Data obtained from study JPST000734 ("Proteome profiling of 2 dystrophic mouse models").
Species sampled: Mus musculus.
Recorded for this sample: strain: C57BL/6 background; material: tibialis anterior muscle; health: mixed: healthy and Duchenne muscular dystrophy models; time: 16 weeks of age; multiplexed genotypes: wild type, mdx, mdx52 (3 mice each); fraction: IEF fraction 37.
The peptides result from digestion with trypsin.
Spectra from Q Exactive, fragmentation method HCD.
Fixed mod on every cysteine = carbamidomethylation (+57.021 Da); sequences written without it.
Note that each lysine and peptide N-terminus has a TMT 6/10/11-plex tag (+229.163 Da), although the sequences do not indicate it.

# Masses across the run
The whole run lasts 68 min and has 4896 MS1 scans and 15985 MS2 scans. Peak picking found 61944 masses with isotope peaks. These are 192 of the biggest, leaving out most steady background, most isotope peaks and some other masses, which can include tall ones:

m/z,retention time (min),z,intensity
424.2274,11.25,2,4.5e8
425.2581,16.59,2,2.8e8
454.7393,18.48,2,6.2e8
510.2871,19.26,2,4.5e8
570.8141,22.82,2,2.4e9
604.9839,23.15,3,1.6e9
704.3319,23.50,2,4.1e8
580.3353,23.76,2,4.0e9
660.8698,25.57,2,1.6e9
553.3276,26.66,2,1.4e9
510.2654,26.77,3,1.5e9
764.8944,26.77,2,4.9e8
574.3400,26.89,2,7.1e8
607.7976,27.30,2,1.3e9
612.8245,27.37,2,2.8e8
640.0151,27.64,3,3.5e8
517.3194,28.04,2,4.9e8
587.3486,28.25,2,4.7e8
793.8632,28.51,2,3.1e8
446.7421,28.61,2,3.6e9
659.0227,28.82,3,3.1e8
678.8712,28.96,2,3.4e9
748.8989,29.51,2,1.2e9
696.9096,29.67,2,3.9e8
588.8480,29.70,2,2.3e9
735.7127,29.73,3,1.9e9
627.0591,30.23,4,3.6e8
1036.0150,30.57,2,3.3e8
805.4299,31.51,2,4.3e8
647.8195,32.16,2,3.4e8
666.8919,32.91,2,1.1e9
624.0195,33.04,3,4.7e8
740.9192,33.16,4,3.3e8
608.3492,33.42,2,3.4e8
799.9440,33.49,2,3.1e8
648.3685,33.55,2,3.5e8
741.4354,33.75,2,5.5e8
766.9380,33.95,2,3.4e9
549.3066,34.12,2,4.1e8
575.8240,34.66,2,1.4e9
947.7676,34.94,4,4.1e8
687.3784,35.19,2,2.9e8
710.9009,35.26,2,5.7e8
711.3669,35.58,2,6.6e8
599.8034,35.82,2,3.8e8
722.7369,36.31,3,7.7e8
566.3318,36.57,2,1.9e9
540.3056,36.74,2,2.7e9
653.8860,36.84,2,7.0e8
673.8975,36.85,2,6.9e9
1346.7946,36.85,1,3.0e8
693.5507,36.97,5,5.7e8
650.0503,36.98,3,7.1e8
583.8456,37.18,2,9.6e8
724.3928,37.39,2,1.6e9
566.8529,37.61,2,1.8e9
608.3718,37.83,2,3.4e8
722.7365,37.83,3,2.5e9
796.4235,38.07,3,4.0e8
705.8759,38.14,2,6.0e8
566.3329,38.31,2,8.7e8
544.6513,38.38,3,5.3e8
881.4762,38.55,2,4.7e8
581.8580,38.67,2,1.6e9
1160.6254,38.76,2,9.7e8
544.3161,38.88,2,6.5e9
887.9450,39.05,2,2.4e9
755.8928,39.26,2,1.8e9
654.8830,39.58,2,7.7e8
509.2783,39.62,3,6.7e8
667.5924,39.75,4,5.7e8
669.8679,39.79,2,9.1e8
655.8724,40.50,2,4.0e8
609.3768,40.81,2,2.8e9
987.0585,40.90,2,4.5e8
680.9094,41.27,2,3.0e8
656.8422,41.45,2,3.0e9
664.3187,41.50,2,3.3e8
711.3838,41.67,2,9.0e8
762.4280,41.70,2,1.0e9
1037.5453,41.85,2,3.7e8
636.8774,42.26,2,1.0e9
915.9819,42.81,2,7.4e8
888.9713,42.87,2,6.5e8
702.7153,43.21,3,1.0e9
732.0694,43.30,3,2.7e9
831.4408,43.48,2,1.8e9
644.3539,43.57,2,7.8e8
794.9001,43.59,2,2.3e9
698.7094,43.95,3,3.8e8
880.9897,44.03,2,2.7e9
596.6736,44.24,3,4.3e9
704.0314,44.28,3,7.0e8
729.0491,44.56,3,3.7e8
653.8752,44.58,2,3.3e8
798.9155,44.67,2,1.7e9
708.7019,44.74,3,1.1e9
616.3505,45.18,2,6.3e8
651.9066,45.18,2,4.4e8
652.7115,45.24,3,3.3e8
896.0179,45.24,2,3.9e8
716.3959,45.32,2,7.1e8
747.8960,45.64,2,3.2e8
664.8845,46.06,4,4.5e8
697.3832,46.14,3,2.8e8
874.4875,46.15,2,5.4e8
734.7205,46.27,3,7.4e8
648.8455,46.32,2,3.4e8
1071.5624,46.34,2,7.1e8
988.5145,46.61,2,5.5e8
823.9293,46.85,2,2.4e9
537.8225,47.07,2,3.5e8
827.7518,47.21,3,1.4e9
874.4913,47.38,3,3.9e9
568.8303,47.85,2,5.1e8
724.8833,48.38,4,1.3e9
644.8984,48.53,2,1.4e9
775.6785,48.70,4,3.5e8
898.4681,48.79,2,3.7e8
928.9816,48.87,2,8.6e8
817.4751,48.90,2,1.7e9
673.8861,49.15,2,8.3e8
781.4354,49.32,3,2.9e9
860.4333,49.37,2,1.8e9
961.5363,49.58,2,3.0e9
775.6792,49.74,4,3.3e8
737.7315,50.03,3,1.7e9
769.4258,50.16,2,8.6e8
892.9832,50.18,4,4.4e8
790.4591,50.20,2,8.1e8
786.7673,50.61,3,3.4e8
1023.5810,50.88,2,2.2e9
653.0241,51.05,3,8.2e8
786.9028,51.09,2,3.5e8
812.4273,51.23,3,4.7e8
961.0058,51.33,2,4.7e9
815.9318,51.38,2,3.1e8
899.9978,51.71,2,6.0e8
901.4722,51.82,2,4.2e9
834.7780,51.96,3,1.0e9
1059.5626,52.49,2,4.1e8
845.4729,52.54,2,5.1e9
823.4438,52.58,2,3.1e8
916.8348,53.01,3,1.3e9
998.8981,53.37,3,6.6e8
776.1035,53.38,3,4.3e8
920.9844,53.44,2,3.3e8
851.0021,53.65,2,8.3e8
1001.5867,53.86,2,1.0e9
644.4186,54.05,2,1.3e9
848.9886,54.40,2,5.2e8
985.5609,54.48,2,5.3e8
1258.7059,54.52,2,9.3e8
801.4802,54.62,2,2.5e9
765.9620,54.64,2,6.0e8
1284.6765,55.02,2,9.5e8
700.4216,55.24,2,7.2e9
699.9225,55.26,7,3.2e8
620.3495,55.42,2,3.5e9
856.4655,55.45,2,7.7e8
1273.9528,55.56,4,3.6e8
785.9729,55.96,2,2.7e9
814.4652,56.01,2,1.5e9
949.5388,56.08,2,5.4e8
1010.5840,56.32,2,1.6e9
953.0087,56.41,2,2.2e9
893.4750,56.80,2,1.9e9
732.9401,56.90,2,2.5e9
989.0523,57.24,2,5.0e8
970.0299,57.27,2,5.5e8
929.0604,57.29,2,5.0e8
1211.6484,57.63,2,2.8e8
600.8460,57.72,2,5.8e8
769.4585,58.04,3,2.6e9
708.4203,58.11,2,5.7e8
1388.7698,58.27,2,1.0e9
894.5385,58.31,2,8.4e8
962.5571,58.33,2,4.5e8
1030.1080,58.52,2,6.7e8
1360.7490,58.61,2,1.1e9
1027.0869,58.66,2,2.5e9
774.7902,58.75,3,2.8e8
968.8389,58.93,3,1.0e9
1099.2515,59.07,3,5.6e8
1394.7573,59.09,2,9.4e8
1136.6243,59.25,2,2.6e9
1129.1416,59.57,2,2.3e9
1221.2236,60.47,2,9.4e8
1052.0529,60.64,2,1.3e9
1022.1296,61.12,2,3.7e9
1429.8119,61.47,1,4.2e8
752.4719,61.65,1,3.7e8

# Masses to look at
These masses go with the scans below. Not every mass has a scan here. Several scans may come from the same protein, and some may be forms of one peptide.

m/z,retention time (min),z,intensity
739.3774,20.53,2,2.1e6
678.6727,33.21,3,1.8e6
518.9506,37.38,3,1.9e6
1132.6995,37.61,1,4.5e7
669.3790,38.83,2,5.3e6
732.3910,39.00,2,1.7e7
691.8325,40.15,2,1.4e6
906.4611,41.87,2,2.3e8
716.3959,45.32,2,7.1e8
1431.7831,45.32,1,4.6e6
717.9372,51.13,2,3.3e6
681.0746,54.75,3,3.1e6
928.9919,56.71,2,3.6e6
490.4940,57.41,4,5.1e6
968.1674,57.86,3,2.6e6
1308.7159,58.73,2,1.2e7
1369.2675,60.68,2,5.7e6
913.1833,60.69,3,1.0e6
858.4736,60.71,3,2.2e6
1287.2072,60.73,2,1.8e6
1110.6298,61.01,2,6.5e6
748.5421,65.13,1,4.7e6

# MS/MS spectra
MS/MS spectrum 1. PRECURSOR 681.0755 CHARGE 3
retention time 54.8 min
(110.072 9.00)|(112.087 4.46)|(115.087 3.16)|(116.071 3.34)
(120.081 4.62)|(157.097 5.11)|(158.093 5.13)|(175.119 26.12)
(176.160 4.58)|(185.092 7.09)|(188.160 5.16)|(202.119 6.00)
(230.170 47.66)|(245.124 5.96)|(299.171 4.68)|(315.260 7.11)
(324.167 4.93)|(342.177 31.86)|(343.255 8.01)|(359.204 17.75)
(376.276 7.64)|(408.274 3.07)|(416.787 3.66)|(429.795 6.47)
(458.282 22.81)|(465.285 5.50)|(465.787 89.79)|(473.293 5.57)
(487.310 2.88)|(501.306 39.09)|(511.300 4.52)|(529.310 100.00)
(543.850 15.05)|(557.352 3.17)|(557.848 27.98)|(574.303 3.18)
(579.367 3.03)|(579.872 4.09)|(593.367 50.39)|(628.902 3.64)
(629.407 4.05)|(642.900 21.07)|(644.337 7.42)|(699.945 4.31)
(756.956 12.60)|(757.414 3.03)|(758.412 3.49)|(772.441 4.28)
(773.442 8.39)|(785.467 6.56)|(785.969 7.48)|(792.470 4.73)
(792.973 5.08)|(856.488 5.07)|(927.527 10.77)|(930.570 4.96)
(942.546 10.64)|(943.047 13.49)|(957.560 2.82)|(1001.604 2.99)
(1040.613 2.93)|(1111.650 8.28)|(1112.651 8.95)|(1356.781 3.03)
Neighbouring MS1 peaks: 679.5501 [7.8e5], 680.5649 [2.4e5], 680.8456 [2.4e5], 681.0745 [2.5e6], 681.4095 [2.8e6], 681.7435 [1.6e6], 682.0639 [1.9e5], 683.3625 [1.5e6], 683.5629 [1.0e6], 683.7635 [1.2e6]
Leading candidate: LDKDAIAVLDGIPSR
Reliability: confident, 99%
From: Anaphase-promoting complex subunit 7 (Anapc7, Q9WVM3)
Labelled peaks: 529.31 -> y5, 465.79 -> b4++, 593.37 -> b7++, 230.17 -> whole tag, 501.31 -> b5++, 342.18 -> y3-NH3, 557.85 -> b6++, 175.12 -> y1, 458.28 -> b2, 642.90 -> b8++, 359.20 -> y3, 756.96 -> b10++, 927.53 -> y9, 1112.65 -> y11 isotope, 1111.65 -> y11, 343.26 -> b1, 785.97 -> b11++ isotope, 644.34 -> y6, 315.26 -> a1, 185.09 -> internal PS, 785.47 -> b11++, 245.12 -> y2-NH3, 473.29 -> internal DK, 158.09 -> y1-NH3, 157.10 -> internal PS-CO, 792.97 -> y13++ isotope, 856.49 -> y8, 930.57 -> b4, 792.47 -> y13++, 511.30 -> y5-H2O, 112.09 -> imm. R-NH3, 408.27 -> b3++, 757.41 -> y7, 1001.60 -> b5, 1040.61 -> y10

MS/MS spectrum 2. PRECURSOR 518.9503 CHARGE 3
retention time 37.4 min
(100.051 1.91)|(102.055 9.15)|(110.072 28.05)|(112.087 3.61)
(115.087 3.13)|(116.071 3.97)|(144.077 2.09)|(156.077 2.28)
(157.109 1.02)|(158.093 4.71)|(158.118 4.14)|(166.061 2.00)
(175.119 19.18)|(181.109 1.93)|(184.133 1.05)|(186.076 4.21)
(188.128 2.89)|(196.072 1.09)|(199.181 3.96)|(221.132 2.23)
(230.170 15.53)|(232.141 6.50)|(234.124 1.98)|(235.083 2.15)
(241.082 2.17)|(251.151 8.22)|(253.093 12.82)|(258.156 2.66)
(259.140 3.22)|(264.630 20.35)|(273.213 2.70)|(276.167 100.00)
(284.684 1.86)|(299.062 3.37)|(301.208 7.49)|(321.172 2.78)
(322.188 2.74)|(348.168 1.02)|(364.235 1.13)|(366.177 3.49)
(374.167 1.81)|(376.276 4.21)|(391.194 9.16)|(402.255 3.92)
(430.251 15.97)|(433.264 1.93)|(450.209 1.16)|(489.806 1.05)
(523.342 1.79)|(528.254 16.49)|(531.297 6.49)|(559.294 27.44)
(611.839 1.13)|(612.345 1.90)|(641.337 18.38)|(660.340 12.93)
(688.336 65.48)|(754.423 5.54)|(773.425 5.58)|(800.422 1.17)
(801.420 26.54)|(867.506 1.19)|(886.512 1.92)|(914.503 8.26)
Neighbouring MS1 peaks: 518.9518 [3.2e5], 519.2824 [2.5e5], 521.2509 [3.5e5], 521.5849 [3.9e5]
Leading candidate: AEEELLLHDTR
Reliability: confident, 99%
From: Protein phosphatase 1 regulatory subunit 12C (Ppp1r12c, Q3UMT1)
Labelled peaks: 276.17 -> y2, 688.34 -> b4, 110.07 -> imm. H, 559.29 -> b3, 801.42 -> b5, 264.63 -> y4++, 175.12 -> y1, 641.34 -> y5, 528.25 -> y4, 430.25 -> b2, 230.17 -> whole tag, 660.34 -> a4, 253.09 -> internal HD, 391.19 -> y3, 102.06 -> imm. E, 914.50 -> b6, 251.15 -> internal LH, 301.21 -> b1, 531.30 -> a3, 773.43 -> a5, 754.42 -> y6, 158.09 -> y1-NH3, 402.26 -> a2, 112.09 -> imm. R-NH3, 366.18 -> internal LHD, 259.14 -> y2-NH3, 321.17 -> y5++, 273.21 -> a1, 258.16 -> y2-H2O, 886.51 -> a6, 374.17 -> y3-NH3, 867.51 -> y7, 364.24 -> internal LLH, 157.11 -> y1-H2O

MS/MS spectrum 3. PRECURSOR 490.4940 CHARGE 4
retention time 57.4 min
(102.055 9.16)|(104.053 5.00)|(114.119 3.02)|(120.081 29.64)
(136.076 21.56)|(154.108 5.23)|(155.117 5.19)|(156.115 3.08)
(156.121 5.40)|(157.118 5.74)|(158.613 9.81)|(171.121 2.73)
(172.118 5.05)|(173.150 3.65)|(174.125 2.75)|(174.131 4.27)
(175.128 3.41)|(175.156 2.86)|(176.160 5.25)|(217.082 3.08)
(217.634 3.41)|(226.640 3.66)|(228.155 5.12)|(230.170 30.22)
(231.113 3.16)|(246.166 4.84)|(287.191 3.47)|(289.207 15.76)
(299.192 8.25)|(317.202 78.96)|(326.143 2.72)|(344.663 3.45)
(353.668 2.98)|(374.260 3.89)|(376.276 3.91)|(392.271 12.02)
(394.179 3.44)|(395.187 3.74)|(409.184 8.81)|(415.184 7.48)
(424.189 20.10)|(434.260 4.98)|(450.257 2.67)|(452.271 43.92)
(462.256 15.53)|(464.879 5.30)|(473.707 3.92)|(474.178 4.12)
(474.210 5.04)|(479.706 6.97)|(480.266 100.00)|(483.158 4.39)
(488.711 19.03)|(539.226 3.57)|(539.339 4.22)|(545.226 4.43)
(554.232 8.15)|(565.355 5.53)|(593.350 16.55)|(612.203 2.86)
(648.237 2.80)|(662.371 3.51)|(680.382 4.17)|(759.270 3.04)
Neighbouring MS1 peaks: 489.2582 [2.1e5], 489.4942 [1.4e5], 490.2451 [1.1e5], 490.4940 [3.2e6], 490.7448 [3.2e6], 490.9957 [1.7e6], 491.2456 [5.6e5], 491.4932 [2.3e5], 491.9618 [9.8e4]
Leading candidate: unassigned

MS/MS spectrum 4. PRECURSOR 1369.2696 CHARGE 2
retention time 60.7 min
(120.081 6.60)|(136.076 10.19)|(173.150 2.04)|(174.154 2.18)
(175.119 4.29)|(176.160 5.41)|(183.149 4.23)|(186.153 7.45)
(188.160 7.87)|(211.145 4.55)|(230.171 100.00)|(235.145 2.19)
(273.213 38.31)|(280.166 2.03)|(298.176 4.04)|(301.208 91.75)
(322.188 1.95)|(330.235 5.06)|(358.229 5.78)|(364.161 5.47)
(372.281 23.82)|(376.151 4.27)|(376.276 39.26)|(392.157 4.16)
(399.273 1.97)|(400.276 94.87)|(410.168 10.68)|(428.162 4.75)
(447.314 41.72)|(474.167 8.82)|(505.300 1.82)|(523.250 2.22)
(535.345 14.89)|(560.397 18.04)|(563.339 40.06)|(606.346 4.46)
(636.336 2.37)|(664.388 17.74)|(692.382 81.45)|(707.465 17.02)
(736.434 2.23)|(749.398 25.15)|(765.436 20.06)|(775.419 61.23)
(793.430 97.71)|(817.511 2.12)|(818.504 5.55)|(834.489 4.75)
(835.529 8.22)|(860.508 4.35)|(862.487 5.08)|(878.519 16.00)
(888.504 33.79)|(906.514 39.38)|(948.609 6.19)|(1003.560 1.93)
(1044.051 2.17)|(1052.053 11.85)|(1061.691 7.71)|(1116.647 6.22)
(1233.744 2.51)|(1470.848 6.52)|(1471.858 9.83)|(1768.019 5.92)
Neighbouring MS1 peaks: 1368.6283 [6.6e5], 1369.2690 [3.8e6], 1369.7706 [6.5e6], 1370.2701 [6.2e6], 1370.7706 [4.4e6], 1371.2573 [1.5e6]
Leading candidate: AVYETIPLSPGM[+15.9949]GDLLQFIAK
Reliability: confident, 99%
From: Phosphoethanolamine/phosphocholine phosphatase (Phospho1, Q8R2H9)
Labelled peaks: 230.17 -> whole tag, 793.43 -> b5, 400.28 -> b2, 301.21 -> b1, 692.38 -> b4, 775.42 -> b5-H2O, 447.31 -> y2, 563.34 -> b3, 906.51 -> b6, 376.28 -> y1, 273.21 -> a1, 888.50 -> b6-H2O, 372.28 -> a2, 765.44 -> a5, 560.40 -> y3, 664.39 -> a4, 707.47 -> y4, 878.52 -> a6, 535.35 -> a3, 136.08 -> imm. Y, 1471.86 -> y12-CH4SO isotope, 474.17 -> internal PGM[+15.9949]GD, 835.53 -> y5, 1061.69 -> y7, 120.08 -> imm. F, 1470.85 -> y12-CH4SO, 1116.65 -> b8, 948.61 -> y6, 1768.02 -> y15-CH4SO, 818.50 -> y5-NH3, 211.15 -> internal IP, 183.15 -> internal IP-CO, 298.18 -> internal PLS, 1233.74 -> y9, 280.17 -> internal PLS-H2O, 1003.56 -> b7

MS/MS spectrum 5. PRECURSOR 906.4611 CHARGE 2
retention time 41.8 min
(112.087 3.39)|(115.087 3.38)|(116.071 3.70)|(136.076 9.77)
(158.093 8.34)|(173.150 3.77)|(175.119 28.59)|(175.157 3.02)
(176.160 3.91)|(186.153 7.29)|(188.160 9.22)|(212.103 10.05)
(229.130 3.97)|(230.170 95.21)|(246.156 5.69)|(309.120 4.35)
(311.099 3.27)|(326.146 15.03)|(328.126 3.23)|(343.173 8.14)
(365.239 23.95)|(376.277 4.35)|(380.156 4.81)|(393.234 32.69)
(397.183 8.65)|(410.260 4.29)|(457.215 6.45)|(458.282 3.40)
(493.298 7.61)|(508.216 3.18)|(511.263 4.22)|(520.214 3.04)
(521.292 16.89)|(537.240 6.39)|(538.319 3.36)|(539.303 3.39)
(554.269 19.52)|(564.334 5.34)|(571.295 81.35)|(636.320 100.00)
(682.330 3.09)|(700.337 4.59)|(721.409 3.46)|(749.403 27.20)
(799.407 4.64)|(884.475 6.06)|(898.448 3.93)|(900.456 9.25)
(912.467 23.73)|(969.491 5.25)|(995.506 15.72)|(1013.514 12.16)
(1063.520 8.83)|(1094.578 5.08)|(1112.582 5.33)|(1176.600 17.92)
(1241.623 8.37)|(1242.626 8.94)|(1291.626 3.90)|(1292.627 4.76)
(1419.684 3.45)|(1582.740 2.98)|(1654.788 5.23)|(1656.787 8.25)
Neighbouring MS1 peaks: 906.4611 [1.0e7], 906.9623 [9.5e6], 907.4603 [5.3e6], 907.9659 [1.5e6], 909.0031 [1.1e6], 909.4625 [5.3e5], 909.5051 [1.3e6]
Leading candidate: YQDLYTVEPNNAR
Reliability: confident, 99%
From: Voltage-dependent calcium channel subunit alpha-2/delta-1 (Cacna2d1, O08532)
Labelled peaks: 636.32 -> b3, 230.17 -> whole tag, 571.30 -> y5, 393.23 -> b1, 175.12 -> y1, 749.40 -> b4, 365.24 -> a1, 912.47 -> b5, 554.27 -> y5-NH3, 1176.60 -> y10, 521.29 -> b2, 995.51 -> b6-H2O, 326.15 -> internal PNN, 1013.51 -> b6, 212.10 -> internal PN, 136.08 -> imm. Y, 900.46 -> y8, 1242.63 -> b8 isotope, 1063.52 -> y9, 397.18 -> internal PNNA, 1241.62 -> b8, 158.09 -> y1-NH3, 343.17 -> y3-NH3, 493.30 -> a2, 457.22 -> y4-NH3, 884.48 -> a5, 246.16 -> y2, 1112.58 -> b7, 1094.58 -> b7-H2O, 1292.63 -> y11 isotope, 799.41 -> y7, 700.34 -> y6, 229.13 -> y2-NH3, 1291.63 -> y11, 721.41 -> a4, 1419.68 -> y12, 112.09 -> imm. R-NH3, 682.33 -> y6-H2O

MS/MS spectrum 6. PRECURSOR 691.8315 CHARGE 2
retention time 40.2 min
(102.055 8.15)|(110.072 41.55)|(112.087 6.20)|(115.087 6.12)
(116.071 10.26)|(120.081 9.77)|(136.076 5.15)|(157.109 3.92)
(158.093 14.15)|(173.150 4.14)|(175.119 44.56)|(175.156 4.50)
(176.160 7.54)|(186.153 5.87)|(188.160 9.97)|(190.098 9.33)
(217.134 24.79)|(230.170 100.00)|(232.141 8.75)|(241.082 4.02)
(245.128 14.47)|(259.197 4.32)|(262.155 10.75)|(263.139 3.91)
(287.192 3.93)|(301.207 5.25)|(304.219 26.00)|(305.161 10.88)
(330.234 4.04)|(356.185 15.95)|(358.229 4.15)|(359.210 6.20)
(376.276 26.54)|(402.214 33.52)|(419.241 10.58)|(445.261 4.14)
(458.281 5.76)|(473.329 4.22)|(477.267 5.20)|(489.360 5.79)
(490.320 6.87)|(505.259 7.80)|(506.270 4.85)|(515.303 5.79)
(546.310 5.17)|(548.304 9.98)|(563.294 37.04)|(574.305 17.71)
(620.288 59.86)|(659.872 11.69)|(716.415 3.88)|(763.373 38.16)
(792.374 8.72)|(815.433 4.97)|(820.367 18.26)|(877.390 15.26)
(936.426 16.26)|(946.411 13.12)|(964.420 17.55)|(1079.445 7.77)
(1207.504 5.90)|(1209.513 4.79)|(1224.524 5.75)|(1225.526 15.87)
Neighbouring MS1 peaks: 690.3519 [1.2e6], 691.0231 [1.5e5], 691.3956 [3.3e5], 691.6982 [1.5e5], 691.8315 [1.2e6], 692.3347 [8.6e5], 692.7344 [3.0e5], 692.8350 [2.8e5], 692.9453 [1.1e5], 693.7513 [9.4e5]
Leading candidate: GW[+31.9898]DAEGSPFR
Reliability: fairly confident, 90%
From: NudC domain-containing protein 3 (Nudcd3, Q8R1N4)
Labelled peaks: 230.17 -> whole tag, 620.29 -> b3, 175.12 -> y1, 763.37 -> y7, 563.29 -> y5, 402.21 -> y3-NH3, 217.13 -> internal PF-CO, 820.37 -> b5, 964.42 -> b7, 936.43 -> a7, 877.39 -> b6, 245.13 -> internal PF, 158.09 -> y1-NH3, 946.41 -> b7-H2O, 305.16 -> y2-NH3, 419.24 -> y3, 120.08 -> imm. F, 792.37 -> a5, 102.06 -> imm. E, 505.26 -> b2, 1079.45 -> y9-NH3, 112.09 -> imm. R-NH3, 477.27 -> a2, 506.27 -> y4, 259.20 -> a1, 287.19 -> b1, 157.11 -> y1-H2O

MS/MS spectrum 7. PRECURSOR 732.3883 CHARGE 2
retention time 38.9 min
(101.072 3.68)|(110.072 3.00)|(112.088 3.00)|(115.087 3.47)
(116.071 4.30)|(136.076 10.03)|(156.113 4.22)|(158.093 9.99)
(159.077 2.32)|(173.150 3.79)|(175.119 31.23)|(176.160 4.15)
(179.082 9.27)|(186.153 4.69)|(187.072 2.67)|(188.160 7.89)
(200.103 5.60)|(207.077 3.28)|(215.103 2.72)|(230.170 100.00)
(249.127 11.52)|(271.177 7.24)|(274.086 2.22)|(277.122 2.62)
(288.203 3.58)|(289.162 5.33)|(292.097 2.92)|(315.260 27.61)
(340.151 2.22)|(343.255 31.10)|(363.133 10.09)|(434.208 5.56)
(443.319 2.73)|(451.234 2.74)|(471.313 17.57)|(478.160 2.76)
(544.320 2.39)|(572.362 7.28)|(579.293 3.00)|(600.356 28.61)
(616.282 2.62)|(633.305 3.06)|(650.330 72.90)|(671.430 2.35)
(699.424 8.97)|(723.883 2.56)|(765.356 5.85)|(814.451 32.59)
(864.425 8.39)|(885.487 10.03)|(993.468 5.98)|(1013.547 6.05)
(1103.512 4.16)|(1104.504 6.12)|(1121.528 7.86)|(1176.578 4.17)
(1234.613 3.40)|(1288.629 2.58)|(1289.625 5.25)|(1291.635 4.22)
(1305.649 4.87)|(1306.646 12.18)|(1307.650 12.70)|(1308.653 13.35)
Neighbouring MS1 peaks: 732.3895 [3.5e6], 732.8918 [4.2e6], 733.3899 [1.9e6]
Leading candidate: IQEVDAQM[+31.9898]LR
Reliability: fairly confident, 90%
From: Cytochrome b-c1 complex subunit 1, mitochondrial (Uqcrc1, Q9CZ13)
Labelled peaks: 230.17 -> whole tag, 650.33 -> y5, 814.45 -> b5, 175.12 -> y1, 343.26 -> b1, 600.36 -> b3, 315.26 -> a1, 471.31 -> b2, 249.13 -> internal M[+31.9898]L-CO, 363.13 -> internal AQM[+31.9898], 885.49 -> b6, 158.09 -> y1-NH3, 699.42 -> b4, 864.43 -> y7, 1121.53 -> y9, 572.36 -> a3, 271.18 -> y2-NH3, 1104.50 -> y9-NH3, 1013.55 -> b7, 993.47 -> y8, 765.36 -> y6, 200.10 -> internal AQ, 434.21 -> y3-NH3, 1176.58 -> b8, 1103.51 -> y9-H2O, 101.07 -> imm. Q, 288.20 -> y2, 633.31 -> y5-NH3, 579.29 -> y4, 112.09 -> imm. R-NH3, 292.10 -> internal QM[+31.9898], 478.16 -> internal DAQM[+31.9898], 451.23 -> y3, 443.32 -> a2, 215.10 -> internal VD, 187.07 -> internal DA, 277.12 -> internal M[+31.9898]L, 723.88 -> precursor-NH3++, 671.43 -> a4, 159.08 -> internal DA-CO

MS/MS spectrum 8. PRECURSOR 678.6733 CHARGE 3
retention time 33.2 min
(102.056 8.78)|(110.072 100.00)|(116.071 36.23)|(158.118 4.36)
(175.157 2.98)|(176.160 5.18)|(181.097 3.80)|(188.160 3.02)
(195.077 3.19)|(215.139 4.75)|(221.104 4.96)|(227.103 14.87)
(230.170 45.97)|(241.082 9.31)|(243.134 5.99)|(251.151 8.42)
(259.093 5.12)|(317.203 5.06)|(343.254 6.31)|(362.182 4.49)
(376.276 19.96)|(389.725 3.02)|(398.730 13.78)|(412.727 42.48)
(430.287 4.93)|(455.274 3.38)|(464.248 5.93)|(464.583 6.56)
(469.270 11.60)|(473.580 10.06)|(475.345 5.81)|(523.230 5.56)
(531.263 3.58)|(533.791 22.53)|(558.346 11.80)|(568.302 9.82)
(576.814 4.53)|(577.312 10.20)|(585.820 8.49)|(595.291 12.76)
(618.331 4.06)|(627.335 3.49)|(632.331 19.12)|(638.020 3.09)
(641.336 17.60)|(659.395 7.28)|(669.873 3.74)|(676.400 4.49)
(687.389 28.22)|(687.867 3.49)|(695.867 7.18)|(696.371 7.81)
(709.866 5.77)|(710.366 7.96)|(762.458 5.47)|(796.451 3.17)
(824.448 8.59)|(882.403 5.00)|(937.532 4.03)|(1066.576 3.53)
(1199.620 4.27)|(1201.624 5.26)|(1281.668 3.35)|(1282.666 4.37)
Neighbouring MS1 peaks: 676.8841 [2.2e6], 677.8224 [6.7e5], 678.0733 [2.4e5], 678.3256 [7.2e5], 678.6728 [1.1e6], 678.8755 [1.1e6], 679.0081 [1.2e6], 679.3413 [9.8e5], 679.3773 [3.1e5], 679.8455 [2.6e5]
Leading candidate: LSQEHLESQHLEEEP
Reliability: confident, 99%
From: von Hippel-Lindau disease tumor suppressor (Vhl, P40338)
Labelled peaks: 110.07 -> imm. H, 230.17 -> whole tag, 412.73 -> b5++, 116.07 -> y1, 687.39 -> b4, 533.79 -> b7++, 632.33 -> b9-H2O++, 641.34 -> b9++, 227.10 -> y2-H2O, 558.35 -> b3, 469.27 -> b6++, 577.31 -> b8++, 568.30 -> b8-H2O++, 241.08 -> internal EE-H2O, 102.06 -> imm. E, 824.45 -> b5, 251.15 -> internal HL, 710.37 -> b10++ isotope, 659.40 -> a4, 343.25 -> b1, 243.13 -> internal LE, 709.87 -> b10++, 259.09 -> internal EE, 430.29 -> b2, 215.14 -> internal LE-CO, 1282.67 -> b9 isotope, 937.53 -> b6, 1066.58 -> b7, 1281.67 -> b9, 796.45 -> a5

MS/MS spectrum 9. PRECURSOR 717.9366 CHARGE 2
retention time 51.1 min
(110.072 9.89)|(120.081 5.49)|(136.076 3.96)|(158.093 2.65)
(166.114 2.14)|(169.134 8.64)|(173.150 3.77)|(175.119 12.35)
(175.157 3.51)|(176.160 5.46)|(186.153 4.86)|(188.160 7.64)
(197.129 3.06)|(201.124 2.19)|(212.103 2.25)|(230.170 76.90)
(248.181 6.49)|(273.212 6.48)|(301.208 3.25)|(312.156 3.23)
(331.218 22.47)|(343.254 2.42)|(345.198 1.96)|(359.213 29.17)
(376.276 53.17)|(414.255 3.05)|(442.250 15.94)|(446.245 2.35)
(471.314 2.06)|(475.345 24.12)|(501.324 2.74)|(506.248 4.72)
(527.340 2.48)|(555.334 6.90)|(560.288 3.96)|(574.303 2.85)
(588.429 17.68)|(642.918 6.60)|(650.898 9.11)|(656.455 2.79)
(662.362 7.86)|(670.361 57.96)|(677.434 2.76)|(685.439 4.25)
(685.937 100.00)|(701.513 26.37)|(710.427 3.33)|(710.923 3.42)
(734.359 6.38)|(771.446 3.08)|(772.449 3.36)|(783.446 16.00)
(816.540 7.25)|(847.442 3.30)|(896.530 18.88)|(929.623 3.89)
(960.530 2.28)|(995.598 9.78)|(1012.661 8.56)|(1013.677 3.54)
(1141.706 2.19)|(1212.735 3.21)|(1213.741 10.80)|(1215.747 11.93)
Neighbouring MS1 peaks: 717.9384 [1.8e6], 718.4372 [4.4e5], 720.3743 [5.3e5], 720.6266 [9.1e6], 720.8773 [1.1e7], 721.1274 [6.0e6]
Leading candidate: EM[+15.9949]LDILVK
Reliability: confident, 99%
From: Rho GTPase-activating protein 10 (Arhgap10, Q6Y5D8)
Labelled peaks: 685.94 -> precursor-CH4SO++, 230.17 -> whole tag, 670.36 -> b4-CH4SO, 376.28 -> y1, 359.21 -> b1, 701.51 -> y4, 475.35 -> y2, 331.22 -> a1, 896.53 -> b6-CH4SO, 588.43 -> y3, 783.45 -> b5-CH4SO, 442.25 -> b2-CH4SO, 995.60 -> b7-CH4SO, 1012.66 -> y7-CH4SO, 816.54 -> y5, 555.33 -> b3-CH4SO, 734.36 -> b4, 506.25 -> b2, 929.62 -> y6, 847.44 -> b5, 960.53 -> b6

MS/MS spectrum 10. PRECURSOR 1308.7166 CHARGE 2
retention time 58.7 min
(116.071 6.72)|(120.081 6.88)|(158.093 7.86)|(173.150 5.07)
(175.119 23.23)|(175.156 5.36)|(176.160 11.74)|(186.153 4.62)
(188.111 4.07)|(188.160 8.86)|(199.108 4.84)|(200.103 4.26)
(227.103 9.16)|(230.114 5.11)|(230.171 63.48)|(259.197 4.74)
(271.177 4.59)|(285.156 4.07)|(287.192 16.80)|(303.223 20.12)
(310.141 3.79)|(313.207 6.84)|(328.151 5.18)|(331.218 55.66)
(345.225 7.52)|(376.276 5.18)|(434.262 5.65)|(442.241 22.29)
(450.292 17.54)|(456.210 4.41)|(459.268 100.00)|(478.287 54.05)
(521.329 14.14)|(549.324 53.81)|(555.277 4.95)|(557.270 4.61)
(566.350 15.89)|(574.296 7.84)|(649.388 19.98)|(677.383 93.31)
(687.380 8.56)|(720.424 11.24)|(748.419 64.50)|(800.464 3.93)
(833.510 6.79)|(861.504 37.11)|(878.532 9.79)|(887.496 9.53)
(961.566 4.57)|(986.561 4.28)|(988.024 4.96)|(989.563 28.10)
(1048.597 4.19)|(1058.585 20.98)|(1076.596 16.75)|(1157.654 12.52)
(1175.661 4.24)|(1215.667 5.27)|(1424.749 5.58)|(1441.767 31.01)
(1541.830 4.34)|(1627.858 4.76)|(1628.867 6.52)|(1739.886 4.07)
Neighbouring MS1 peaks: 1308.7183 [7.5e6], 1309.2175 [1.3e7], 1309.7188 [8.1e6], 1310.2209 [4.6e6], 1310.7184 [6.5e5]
Leading candidate: TFAQALQSVPETQVSILDNGLR
Reliability: confident, 99%
From: Cytochrome b-c1 complex subunit 1, mitochondrial (Uqcrc1, Q9CZ13)
Labelled peaks: 459.27 -> y4, 677.38 -> b4, 748.42 -> b5, 230.17 -> whole tag, 331.22 -> b1, 478.29 -> b2, 549.32 -> b3, 861.50 -> b6, 1441.77 -> y13, 989.56 -> b7, 175.12 -> y1, 442.24 -> y4-NH3, 1058.59 -> b8-H2O, 303.22 -> a1, 649.39 -> a4, 450.29 -> a2, 1076.60 -> b8, 521.33 -> a3, 1157.65 -> b9-H2O, 720.42 -> a5, 887.50 -> y8, 227.10 -> internal PE, 687.38 -> y6, 158.09 -> y1-NH3, 574.30 -> y5, 345.23 -> y3, 120.08 -> imm. F, 833.51 -> a6, 1628.87 -> y15 isotope, 1424.75 -> y13-NH3, 1215.67 -> y11, 328.15 -> internal PET, 230.11 -> internal TQ, 555.28 -> internal PETQV, 199.11 -> internal PE-CO, 1627.86 -> y15, 557.27 -> y5-NH3, 271.18 -> y2-NH3, 961.57 -> a7, 456.21 -> internal PETQ, 986.56 -> y9, 200.10 -> internal AQ, 1175.66 -> b9, 1048.60 -> a8, 285.16 -> internal NGL, 800.46 -> y7, 310.14 -> internal PET-H2O

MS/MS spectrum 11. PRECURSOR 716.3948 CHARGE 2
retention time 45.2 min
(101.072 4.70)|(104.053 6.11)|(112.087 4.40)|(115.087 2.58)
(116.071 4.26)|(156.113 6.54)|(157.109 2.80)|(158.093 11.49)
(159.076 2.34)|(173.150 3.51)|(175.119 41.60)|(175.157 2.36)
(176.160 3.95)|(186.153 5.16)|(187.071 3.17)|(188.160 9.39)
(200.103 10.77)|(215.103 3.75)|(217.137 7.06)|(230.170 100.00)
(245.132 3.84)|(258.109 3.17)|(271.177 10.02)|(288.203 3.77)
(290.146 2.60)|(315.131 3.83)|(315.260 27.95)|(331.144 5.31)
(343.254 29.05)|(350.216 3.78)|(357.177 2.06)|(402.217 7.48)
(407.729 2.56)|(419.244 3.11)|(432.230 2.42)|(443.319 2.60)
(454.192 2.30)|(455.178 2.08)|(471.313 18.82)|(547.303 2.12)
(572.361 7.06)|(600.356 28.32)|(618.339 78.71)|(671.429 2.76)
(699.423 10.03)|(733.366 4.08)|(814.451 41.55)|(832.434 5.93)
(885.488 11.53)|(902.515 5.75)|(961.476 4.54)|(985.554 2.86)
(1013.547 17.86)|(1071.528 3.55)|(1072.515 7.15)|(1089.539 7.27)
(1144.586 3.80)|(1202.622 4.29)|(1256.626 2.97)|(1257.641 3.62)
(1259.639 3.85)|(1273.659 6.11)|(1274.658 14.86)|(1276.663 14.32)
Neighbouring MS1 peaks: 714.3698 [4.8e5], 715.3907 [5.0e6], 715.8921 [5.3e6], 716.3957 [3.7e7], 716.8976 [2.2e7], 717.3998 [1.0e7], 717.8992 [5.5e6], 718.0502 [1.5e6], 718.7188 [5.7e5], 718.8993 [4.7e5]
Against scan 7, this peptide measures about 31.99 Da lighter. Shared peaks include that scan's b2, b3, b4, b5, b6, b7, y1 and y2. Moved by the same mass: scan 7's b8 to 1144.59, y3 to 419.24, y4 to 547.30, y5 to 618.34, y6 to 733.37.
Leading candidate: IQEVDAQMLR
Reliability: confident, 99%
From: Cytochrome b-c1 complex subunit 1, mitochondrial (Uqcrc1, Q9CZ13)
Labelled peaks: 230.17 -> whole tag, 618.34 -> y5, 175.12 -> y1, 814.45 -> b5, 343.25 -> b1, 600.36 -> b3, 315.26 -> a1, 471.31 -> b2, 1013.55 -> b7, 885.49 -> b6, 158.09 -> y1-NH3, 200.10 -> internal AQ, 699.42 -> b4, 271.18 -> y2-NH3, 402.22 -> y3-NH3, 1089.54 -> y9, 1072.52 -> y9-NH3, 217.14 -> internal ML-CO, 572.36 -> a3, 104.05 -> imm. M, 832.43 -> y7, 331.14 -> internal AQM, 101.07 -> imm. Q, 961.48 -> y8, 112.09 -> imm. R-NH3, 733.37 -> y6, 245.13 -> internal ML, 315.13 -> internal DAQ, 1144.59 -> b8, 288.20 -> y2, 215.10 -> internal VD, 1071.53 -> y9-H2O, 187.07 -> internal DA, 258.11 -> internal QE, 419.24 -> y3, 985.55 -> a7, 157.11 -> y1-H2O, 671.43 -> a4, 443.32 -> a2, 159.08 -> internal DA-CO, 547.30 -> y4, 357.18 -> internal QEV

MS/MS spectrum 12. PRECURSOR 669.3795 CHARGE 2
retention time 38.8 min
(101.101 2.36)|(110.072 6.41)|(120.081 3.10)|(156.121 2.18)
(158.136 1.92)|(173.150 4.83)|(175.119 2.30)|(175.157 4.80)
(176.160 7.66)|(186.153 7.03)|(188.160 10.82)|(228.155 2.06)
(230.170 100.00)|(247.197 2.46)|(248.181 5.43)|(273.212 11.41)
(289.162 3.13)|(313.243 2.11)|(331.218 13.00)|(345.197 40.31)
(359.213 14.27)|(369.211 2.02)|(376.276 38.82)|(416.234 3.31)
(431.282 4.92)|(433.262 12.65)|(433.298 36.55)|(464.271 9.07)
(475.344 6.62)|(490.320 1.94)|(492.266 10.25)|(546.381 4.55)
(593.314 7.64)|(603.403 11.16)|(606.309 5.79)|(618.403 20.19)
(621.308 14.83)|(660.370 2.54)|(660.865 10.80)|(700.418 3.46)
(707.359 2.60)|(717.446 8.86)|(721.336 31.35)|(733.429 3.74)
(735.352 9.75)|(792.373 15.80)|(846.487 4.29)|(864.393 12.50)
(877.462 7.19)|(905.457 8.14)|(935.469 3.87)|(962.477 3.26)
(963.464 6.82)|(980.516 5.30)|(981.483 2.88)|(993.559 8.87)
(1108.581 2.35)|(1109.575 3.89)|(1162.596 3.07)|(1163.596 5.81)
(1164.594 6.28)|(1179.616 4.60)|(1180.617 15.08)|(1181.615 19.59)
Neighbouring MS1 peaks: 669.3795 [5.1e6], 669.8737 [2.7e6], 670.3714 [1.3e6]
Leading candidate: DFENGIGK
Reliability: confident, 99%
From: Carnitine O-palmitoyltransferase 2, mitochondrial (Cpt2, P52825)
Labelled peaks: 230.17 -> whole tag, 345.20 -> b1, 376.28 -> y1, 433.30 -> y2, 792.37 -> b5, 621.31 -> b3, 603.40 -> y4, 660.87 -> precursor-NH3++, 492.27 -> b2, 735.35 -> b4, 464.27 -> a2, 993.56 -> y7, 717.45 -> y5, 905.46 -> b6, 593.31 -> a3, 877.46 -> a6, 546.38 -> y3, 846.49 -> y6, 700.42 -> y5-NH3, 962.48 -> b7, 120.08 -> imm. F, 707.36 -> a4, 660.37 -> precursor-H2O++

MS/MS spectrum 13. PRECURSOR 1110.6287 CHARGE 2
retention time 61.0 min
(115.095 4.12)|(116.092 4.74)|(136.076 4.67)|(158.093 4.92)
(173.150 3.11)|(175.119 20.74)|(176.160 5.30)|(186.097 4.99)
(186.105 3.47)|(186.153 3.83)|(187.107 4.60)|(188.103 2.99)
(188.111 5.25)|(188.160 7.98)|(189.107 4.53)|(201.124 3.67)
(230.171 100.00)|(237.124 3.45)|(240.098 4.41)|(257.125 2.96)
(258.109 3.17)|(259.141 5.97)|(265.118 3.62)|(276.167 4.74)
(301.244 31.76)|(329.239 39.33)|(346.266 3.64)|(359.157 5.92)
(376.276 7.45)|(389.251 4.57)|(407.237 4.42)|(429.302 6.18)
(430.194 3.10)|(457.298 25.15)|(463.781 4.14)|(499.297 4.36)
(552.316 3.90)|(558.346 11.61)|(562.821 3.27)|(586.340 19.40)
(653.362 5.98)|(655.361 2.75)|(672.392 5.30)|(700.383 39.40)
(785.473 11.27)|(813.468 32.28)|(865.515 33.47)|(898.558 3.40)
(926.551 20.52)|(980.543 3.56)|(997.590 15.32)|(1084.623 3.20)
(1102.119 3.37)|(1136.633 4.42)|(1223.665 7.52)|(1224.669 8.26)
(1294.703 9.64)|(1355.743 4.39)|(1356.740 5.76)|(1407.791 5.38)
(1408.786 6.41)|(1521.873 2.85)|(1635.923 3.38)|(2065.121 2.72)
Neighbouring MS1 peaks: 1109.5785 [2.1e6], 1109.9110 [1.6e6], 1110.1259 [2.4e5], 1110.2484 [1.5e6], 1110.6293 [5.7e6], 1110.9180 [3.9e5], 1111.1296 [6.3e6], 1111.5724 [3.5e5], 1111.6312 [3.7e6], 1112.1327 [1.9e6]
Leading candidate: VQENLLASGVDLVTYITR
Reliability: confident, 99%
From: V-type proton ATPase subunit C 1 (Atp6v1c1, Q9Z1G3)
Labelled peaks: 230.17 -> whole tag, 700.38 -> b4, 329.24 -> b1, 865.52 -> y7, 813.47 -> b5, 301.24 -> a1, 457.30 -> b2, 175.12 -> y1, 926.55 -> b6, 586.34 -> b3, 997.59 -> b7, 558.35 -> a3, 785.47 -> a5, 1294.70 -> y12, 1224.67 -> y11 isotope, 1223.67 -> y11, 1408.79 -> y13 isotope, 429.30 -> a2, 653.36 -> y5, 259.14 -> y2-NH3, 359.16 -> internal SGVD, 1356.74 -> b11 isotope, 1407.79 -> y13, 672.39 -> a4, 158.09 -> y1-NH3, 276.17 -> y2, 136.08 -> imm. Y, 389.25 -> y3, 1136.63 -> y10, 240.10 -> internal QE-H2O, 1355.74 -> b11, 552.32 -> y4, 201.12 -> internal VT, 265.12 -> internal TY, 980.54 -> y8, 237.12 -> internal TY-CO, 898.56 -> a6, 1102.12 -> precursor-NH3++, 1084.62 -> b8, 258.11 -> internal QE

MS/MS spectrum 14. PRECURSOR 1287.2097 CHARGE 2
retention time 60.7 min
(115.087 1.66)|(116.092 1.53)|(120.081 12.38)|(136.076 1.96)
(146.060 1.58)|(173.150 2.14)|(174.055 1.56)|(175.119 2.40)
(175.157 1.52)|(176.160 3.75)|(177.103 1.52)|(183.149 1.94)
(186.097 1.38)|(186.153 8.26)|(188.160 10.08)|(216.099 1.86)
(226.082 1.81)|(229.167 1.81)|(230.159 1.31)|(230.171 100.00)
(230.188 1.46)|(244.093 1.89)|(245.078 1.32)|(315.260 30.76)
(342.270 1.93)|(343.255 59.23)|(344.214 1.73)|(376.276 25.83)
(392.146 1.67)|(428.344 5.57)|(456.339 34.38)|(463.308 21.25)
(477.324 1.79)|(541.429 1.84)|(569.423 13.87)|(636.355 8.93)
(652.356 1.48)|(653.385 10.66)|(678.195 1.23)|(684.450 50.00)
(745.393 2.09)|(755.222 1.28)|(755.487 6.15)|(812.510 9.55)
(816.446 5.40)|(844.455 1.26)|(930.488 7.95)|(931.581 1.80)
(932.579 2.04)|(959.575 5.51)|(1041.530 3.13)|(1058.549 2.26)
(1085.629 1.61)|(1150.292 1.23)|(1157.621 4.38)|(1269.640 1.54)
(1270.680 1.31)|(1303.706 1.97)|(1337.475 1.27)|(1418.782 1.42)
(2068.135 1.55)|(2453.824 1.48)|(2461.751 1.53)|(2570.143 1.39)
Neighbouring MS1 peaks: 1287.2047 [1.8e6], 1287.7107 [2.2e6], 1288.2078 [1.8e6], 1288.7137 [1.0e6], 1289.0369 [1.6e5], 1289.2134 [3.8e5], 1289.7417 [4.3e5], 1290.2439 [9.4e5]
Leading candidate: ILLDAGFTNELVQNYW[+3.9949]SK
Reliability: fairly confident, 90%
From: Voltage-dependent calcium channel subunit alpha-2/delta-1 (Cacna2d1, O08532)
Labelled peaks: 230.17 -> whole tag, 343.26 -> b1, 684.45 -> b4, 456.34 -> b2, 315.26 -> a1, 376.28 -> y1, 463.31 -> y2, 569.42 -> b3, 120.08 -> imm. F, 653.39 -> y3, 812.51 -> b6, 636.36 -> y3-NH3, 930.49 -> y5, 755.49 -> b5, 428.34 -> a2, 959.58 -> b7, 816.45 -> y4, 1157.62 -> y7, 1041.53 -> y6-NH3, 1058.55 -> y6, 932.58 -> a7 isotope, 1303.71 -> b10, 136.08 -> imm. Y, 244.09 -> internal NE, 216.10 -> internal TN, 541.43 -> a3, 226.08 -> internal NE-H2O, 931.58 -> a7

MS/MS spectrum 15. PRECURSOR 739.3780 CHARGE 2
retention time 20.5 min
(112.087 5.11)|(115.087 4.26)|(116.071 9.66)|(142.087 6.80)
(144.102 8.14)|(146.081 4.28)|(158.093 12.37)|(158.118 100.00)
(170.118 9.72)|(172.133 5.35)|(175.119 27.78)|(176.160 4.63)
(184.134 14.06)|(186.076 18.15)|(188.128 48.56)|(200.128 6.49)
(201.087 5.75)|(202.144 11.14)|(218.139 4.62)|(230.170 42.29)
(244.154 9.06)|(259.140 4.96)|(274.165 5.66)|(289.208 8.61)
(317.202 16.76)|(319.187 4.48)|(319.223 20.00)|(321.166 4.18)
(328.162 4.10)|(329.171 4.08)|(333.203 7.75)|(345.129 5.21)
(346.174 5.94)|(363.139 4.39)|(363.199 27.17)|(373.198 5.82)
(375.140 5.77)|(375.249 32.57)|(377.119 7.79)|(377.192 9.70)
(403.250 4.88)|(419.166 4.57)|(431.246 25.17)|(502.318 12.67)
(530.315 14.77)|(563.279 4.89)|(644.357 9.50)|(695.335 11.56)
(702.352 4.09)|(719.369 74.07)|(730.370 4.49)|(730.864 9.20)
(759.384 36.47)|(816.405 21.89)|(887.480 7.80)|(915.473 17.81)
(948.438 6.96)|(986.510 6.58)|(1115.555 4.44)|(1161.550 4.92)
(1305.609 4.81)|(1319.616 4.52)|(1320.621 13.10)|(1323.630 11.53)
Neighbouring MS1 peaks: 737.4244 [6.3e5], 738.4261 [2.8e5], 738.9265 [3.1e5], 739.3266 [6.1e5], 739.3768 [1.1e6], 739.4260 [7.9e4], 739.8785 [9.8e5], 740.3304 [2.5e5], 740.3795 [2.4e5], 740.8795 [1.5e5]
Leading candidate: SNVNDGVAQ[+0.9840]STR
Reliability: confident, 99%
From: Triosephosphate isomerase (Tpi1, P17751)
Labelled peaks: 719.37 -> y7, 230.17 -> whole tag, 759.38 -> b5, 175.12 -> y1, 363.20 -> y3, 431.25 -> b2, 816.41 -> b6, 915.47 -> b7, 317.20 -> b1, 530.32 -> b3, 502.32 -> a3, 158.09 -> y1-NH3, 644.36 -> b4, 730.86 -> precursor-NH3++, 289.21 -> a1, 887.48 -> a7, 948.44 -> y9, 986.51 -> b8, 346.17 -> y3-NH3, 201.09 -> internal AQ[+0.9840], 112.09 -> imm. R-NH3, 259.14 -> y2-NH3, 1161.55 -> y11, 563.28 -> y5, 403.25 -> a2, 730.37 -> precursor-H2O++, 1115.56 -> b9, 328.16 -> internal NVN

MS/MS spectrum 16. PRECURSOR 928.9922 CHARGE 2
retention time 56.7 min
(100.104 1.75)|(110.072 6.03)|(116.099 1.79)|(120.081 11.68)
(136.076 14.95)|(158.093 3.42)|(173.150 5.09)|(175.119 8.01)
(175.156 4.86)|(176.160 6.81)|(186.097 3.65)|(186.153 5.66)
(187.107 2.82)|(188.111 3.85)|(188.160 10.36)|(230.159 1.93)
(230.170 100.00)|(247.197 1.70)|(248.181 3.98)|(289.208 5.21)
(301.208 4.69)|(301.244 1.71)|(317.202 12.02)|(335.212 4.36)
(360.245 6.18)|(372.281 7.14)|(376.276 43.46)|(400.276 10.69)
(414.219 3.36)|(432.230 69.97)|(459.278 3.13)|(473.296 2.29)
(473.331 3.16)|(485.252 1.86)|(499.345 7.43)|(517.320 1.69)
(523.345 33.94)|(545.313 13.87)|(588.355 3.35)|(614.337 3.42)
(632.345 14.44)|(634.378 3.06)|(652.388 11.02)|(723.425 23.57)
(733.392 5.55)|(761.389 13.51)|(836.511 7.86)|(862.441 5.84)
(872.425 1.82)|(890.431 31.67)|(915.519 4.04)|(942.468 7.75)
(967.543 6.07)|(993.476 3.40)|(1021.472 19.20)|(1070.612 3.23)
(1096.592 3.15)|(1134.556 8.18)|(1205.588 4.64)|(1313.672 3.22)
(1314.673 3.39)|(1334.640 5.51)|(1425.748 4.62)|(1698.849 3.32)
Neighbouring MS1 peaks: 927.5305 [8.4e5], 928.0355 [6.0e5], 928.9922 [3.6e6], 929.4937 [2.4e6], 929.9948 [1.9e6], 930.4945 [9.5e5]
Leading candidate: SDLDTLLSM[+15.9949]EMK
Reliability: doubtful, 30%
Lower-ranked matches: SDLDTLLSMEM[+15.9949]K, doubtful, 10%
The fragments leave the site open.
From: Engulfment and cell motility protein 2 (Elmo2, Q8BHL5), if the peptide is right
Labelled peaks under the best match: 230.17 -> whole tag, 432.23 -> b2, 376.28 -> y1, 545.31 -> b3, 761.39 -> b5, 317.20 -> b1, 733.39 -> a5, 289.21 -> a1, 1425.75 -> y10, 414.22 -> b2-H2O, 1096.59 -> y7, 517.32 -> a3

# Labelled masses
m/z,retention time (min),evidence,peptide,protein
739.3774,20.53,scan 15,SNVNDGVAQ[+0.9840]STR,Tpi1
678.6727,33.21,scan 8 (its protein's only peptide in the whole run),LSQEHLESQHLEEEP,Vhl (rests on one peptide)
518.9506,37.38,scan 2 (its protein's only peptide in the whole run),AEEELLLHDTR,Ppp1r12c (rests on one peptide)
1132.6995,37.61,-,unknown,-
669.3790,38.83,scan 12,DFENGIGK,Cpt2
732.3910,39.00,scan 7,IQEVDAQM[+31.9898]LR,Uqcrc1
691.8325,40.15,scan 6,GW[+31.9898]DAEGSPFR,Nudcd3
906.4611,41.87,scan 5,YQDLYTVEPNNAR,Cacna2d1
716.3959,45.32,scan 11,IQEVDAQMLR,Uqcrc1
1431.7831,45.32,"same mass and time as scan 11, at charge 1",IQEVDAQMLR,Uqcrc1
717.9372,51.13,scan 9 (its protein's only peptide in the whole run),EM[+15.9949]LDILVK,Arhgap10 (rests on one peptide)
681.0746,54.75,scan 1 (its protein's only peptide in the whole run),LDKDAIAVLDGIPSR,Anapc7 (rests on one peptide)
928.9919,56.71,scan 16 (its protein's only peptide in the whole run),SDLDTLLSM[+15.9949]EMK (only a guess),"Elmo2, if the peptide is right (rests on one peptide)"
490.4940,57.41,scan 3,unknown,-
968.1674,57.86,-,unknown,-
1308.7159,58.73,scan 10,TFAQALQSVPETQVSILDNGLR,Uqcrc1
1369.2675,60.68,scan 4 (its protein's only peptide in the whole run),AVYETIPLSPGM[+15.9949]GDLLQFIAK,Phospho1 (rests on one peptide)
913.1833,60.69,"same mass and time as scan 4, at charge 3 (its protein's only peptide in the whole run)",AVYETIPLSPGM[+15.9949]GDLLQFIAK,Phospho1 (rests on one peptide)
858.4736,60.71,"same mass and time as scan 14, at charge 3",ILLDAGFTNELVQNYW[+3.9949]SK,Cacna2d1
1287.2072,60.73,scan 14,ILLDAGFTNELVQNYW[+3.9949]SK,Cacna2d1
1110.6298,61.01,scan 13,VQENLLASGVDLVTYITR,Atp6v1c1
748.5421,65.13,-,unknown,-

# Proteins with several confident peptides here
- Scans 5 and 14: 2 peptides of Voltage-dependent calcium channel subunit alpha-2/delta-1 (Cacna2d1, O08532). These scans cover residues 64-76 and 705-722 of its 1103 residues.
- Scans 7, 10 and 11: 2 peptides of Cytochrome b-c1 complex subunit 1, mitochondrial (Uqcrc1, Q9CZ13). These scans cover residues 37-58 and 433-442 of its 480 residues.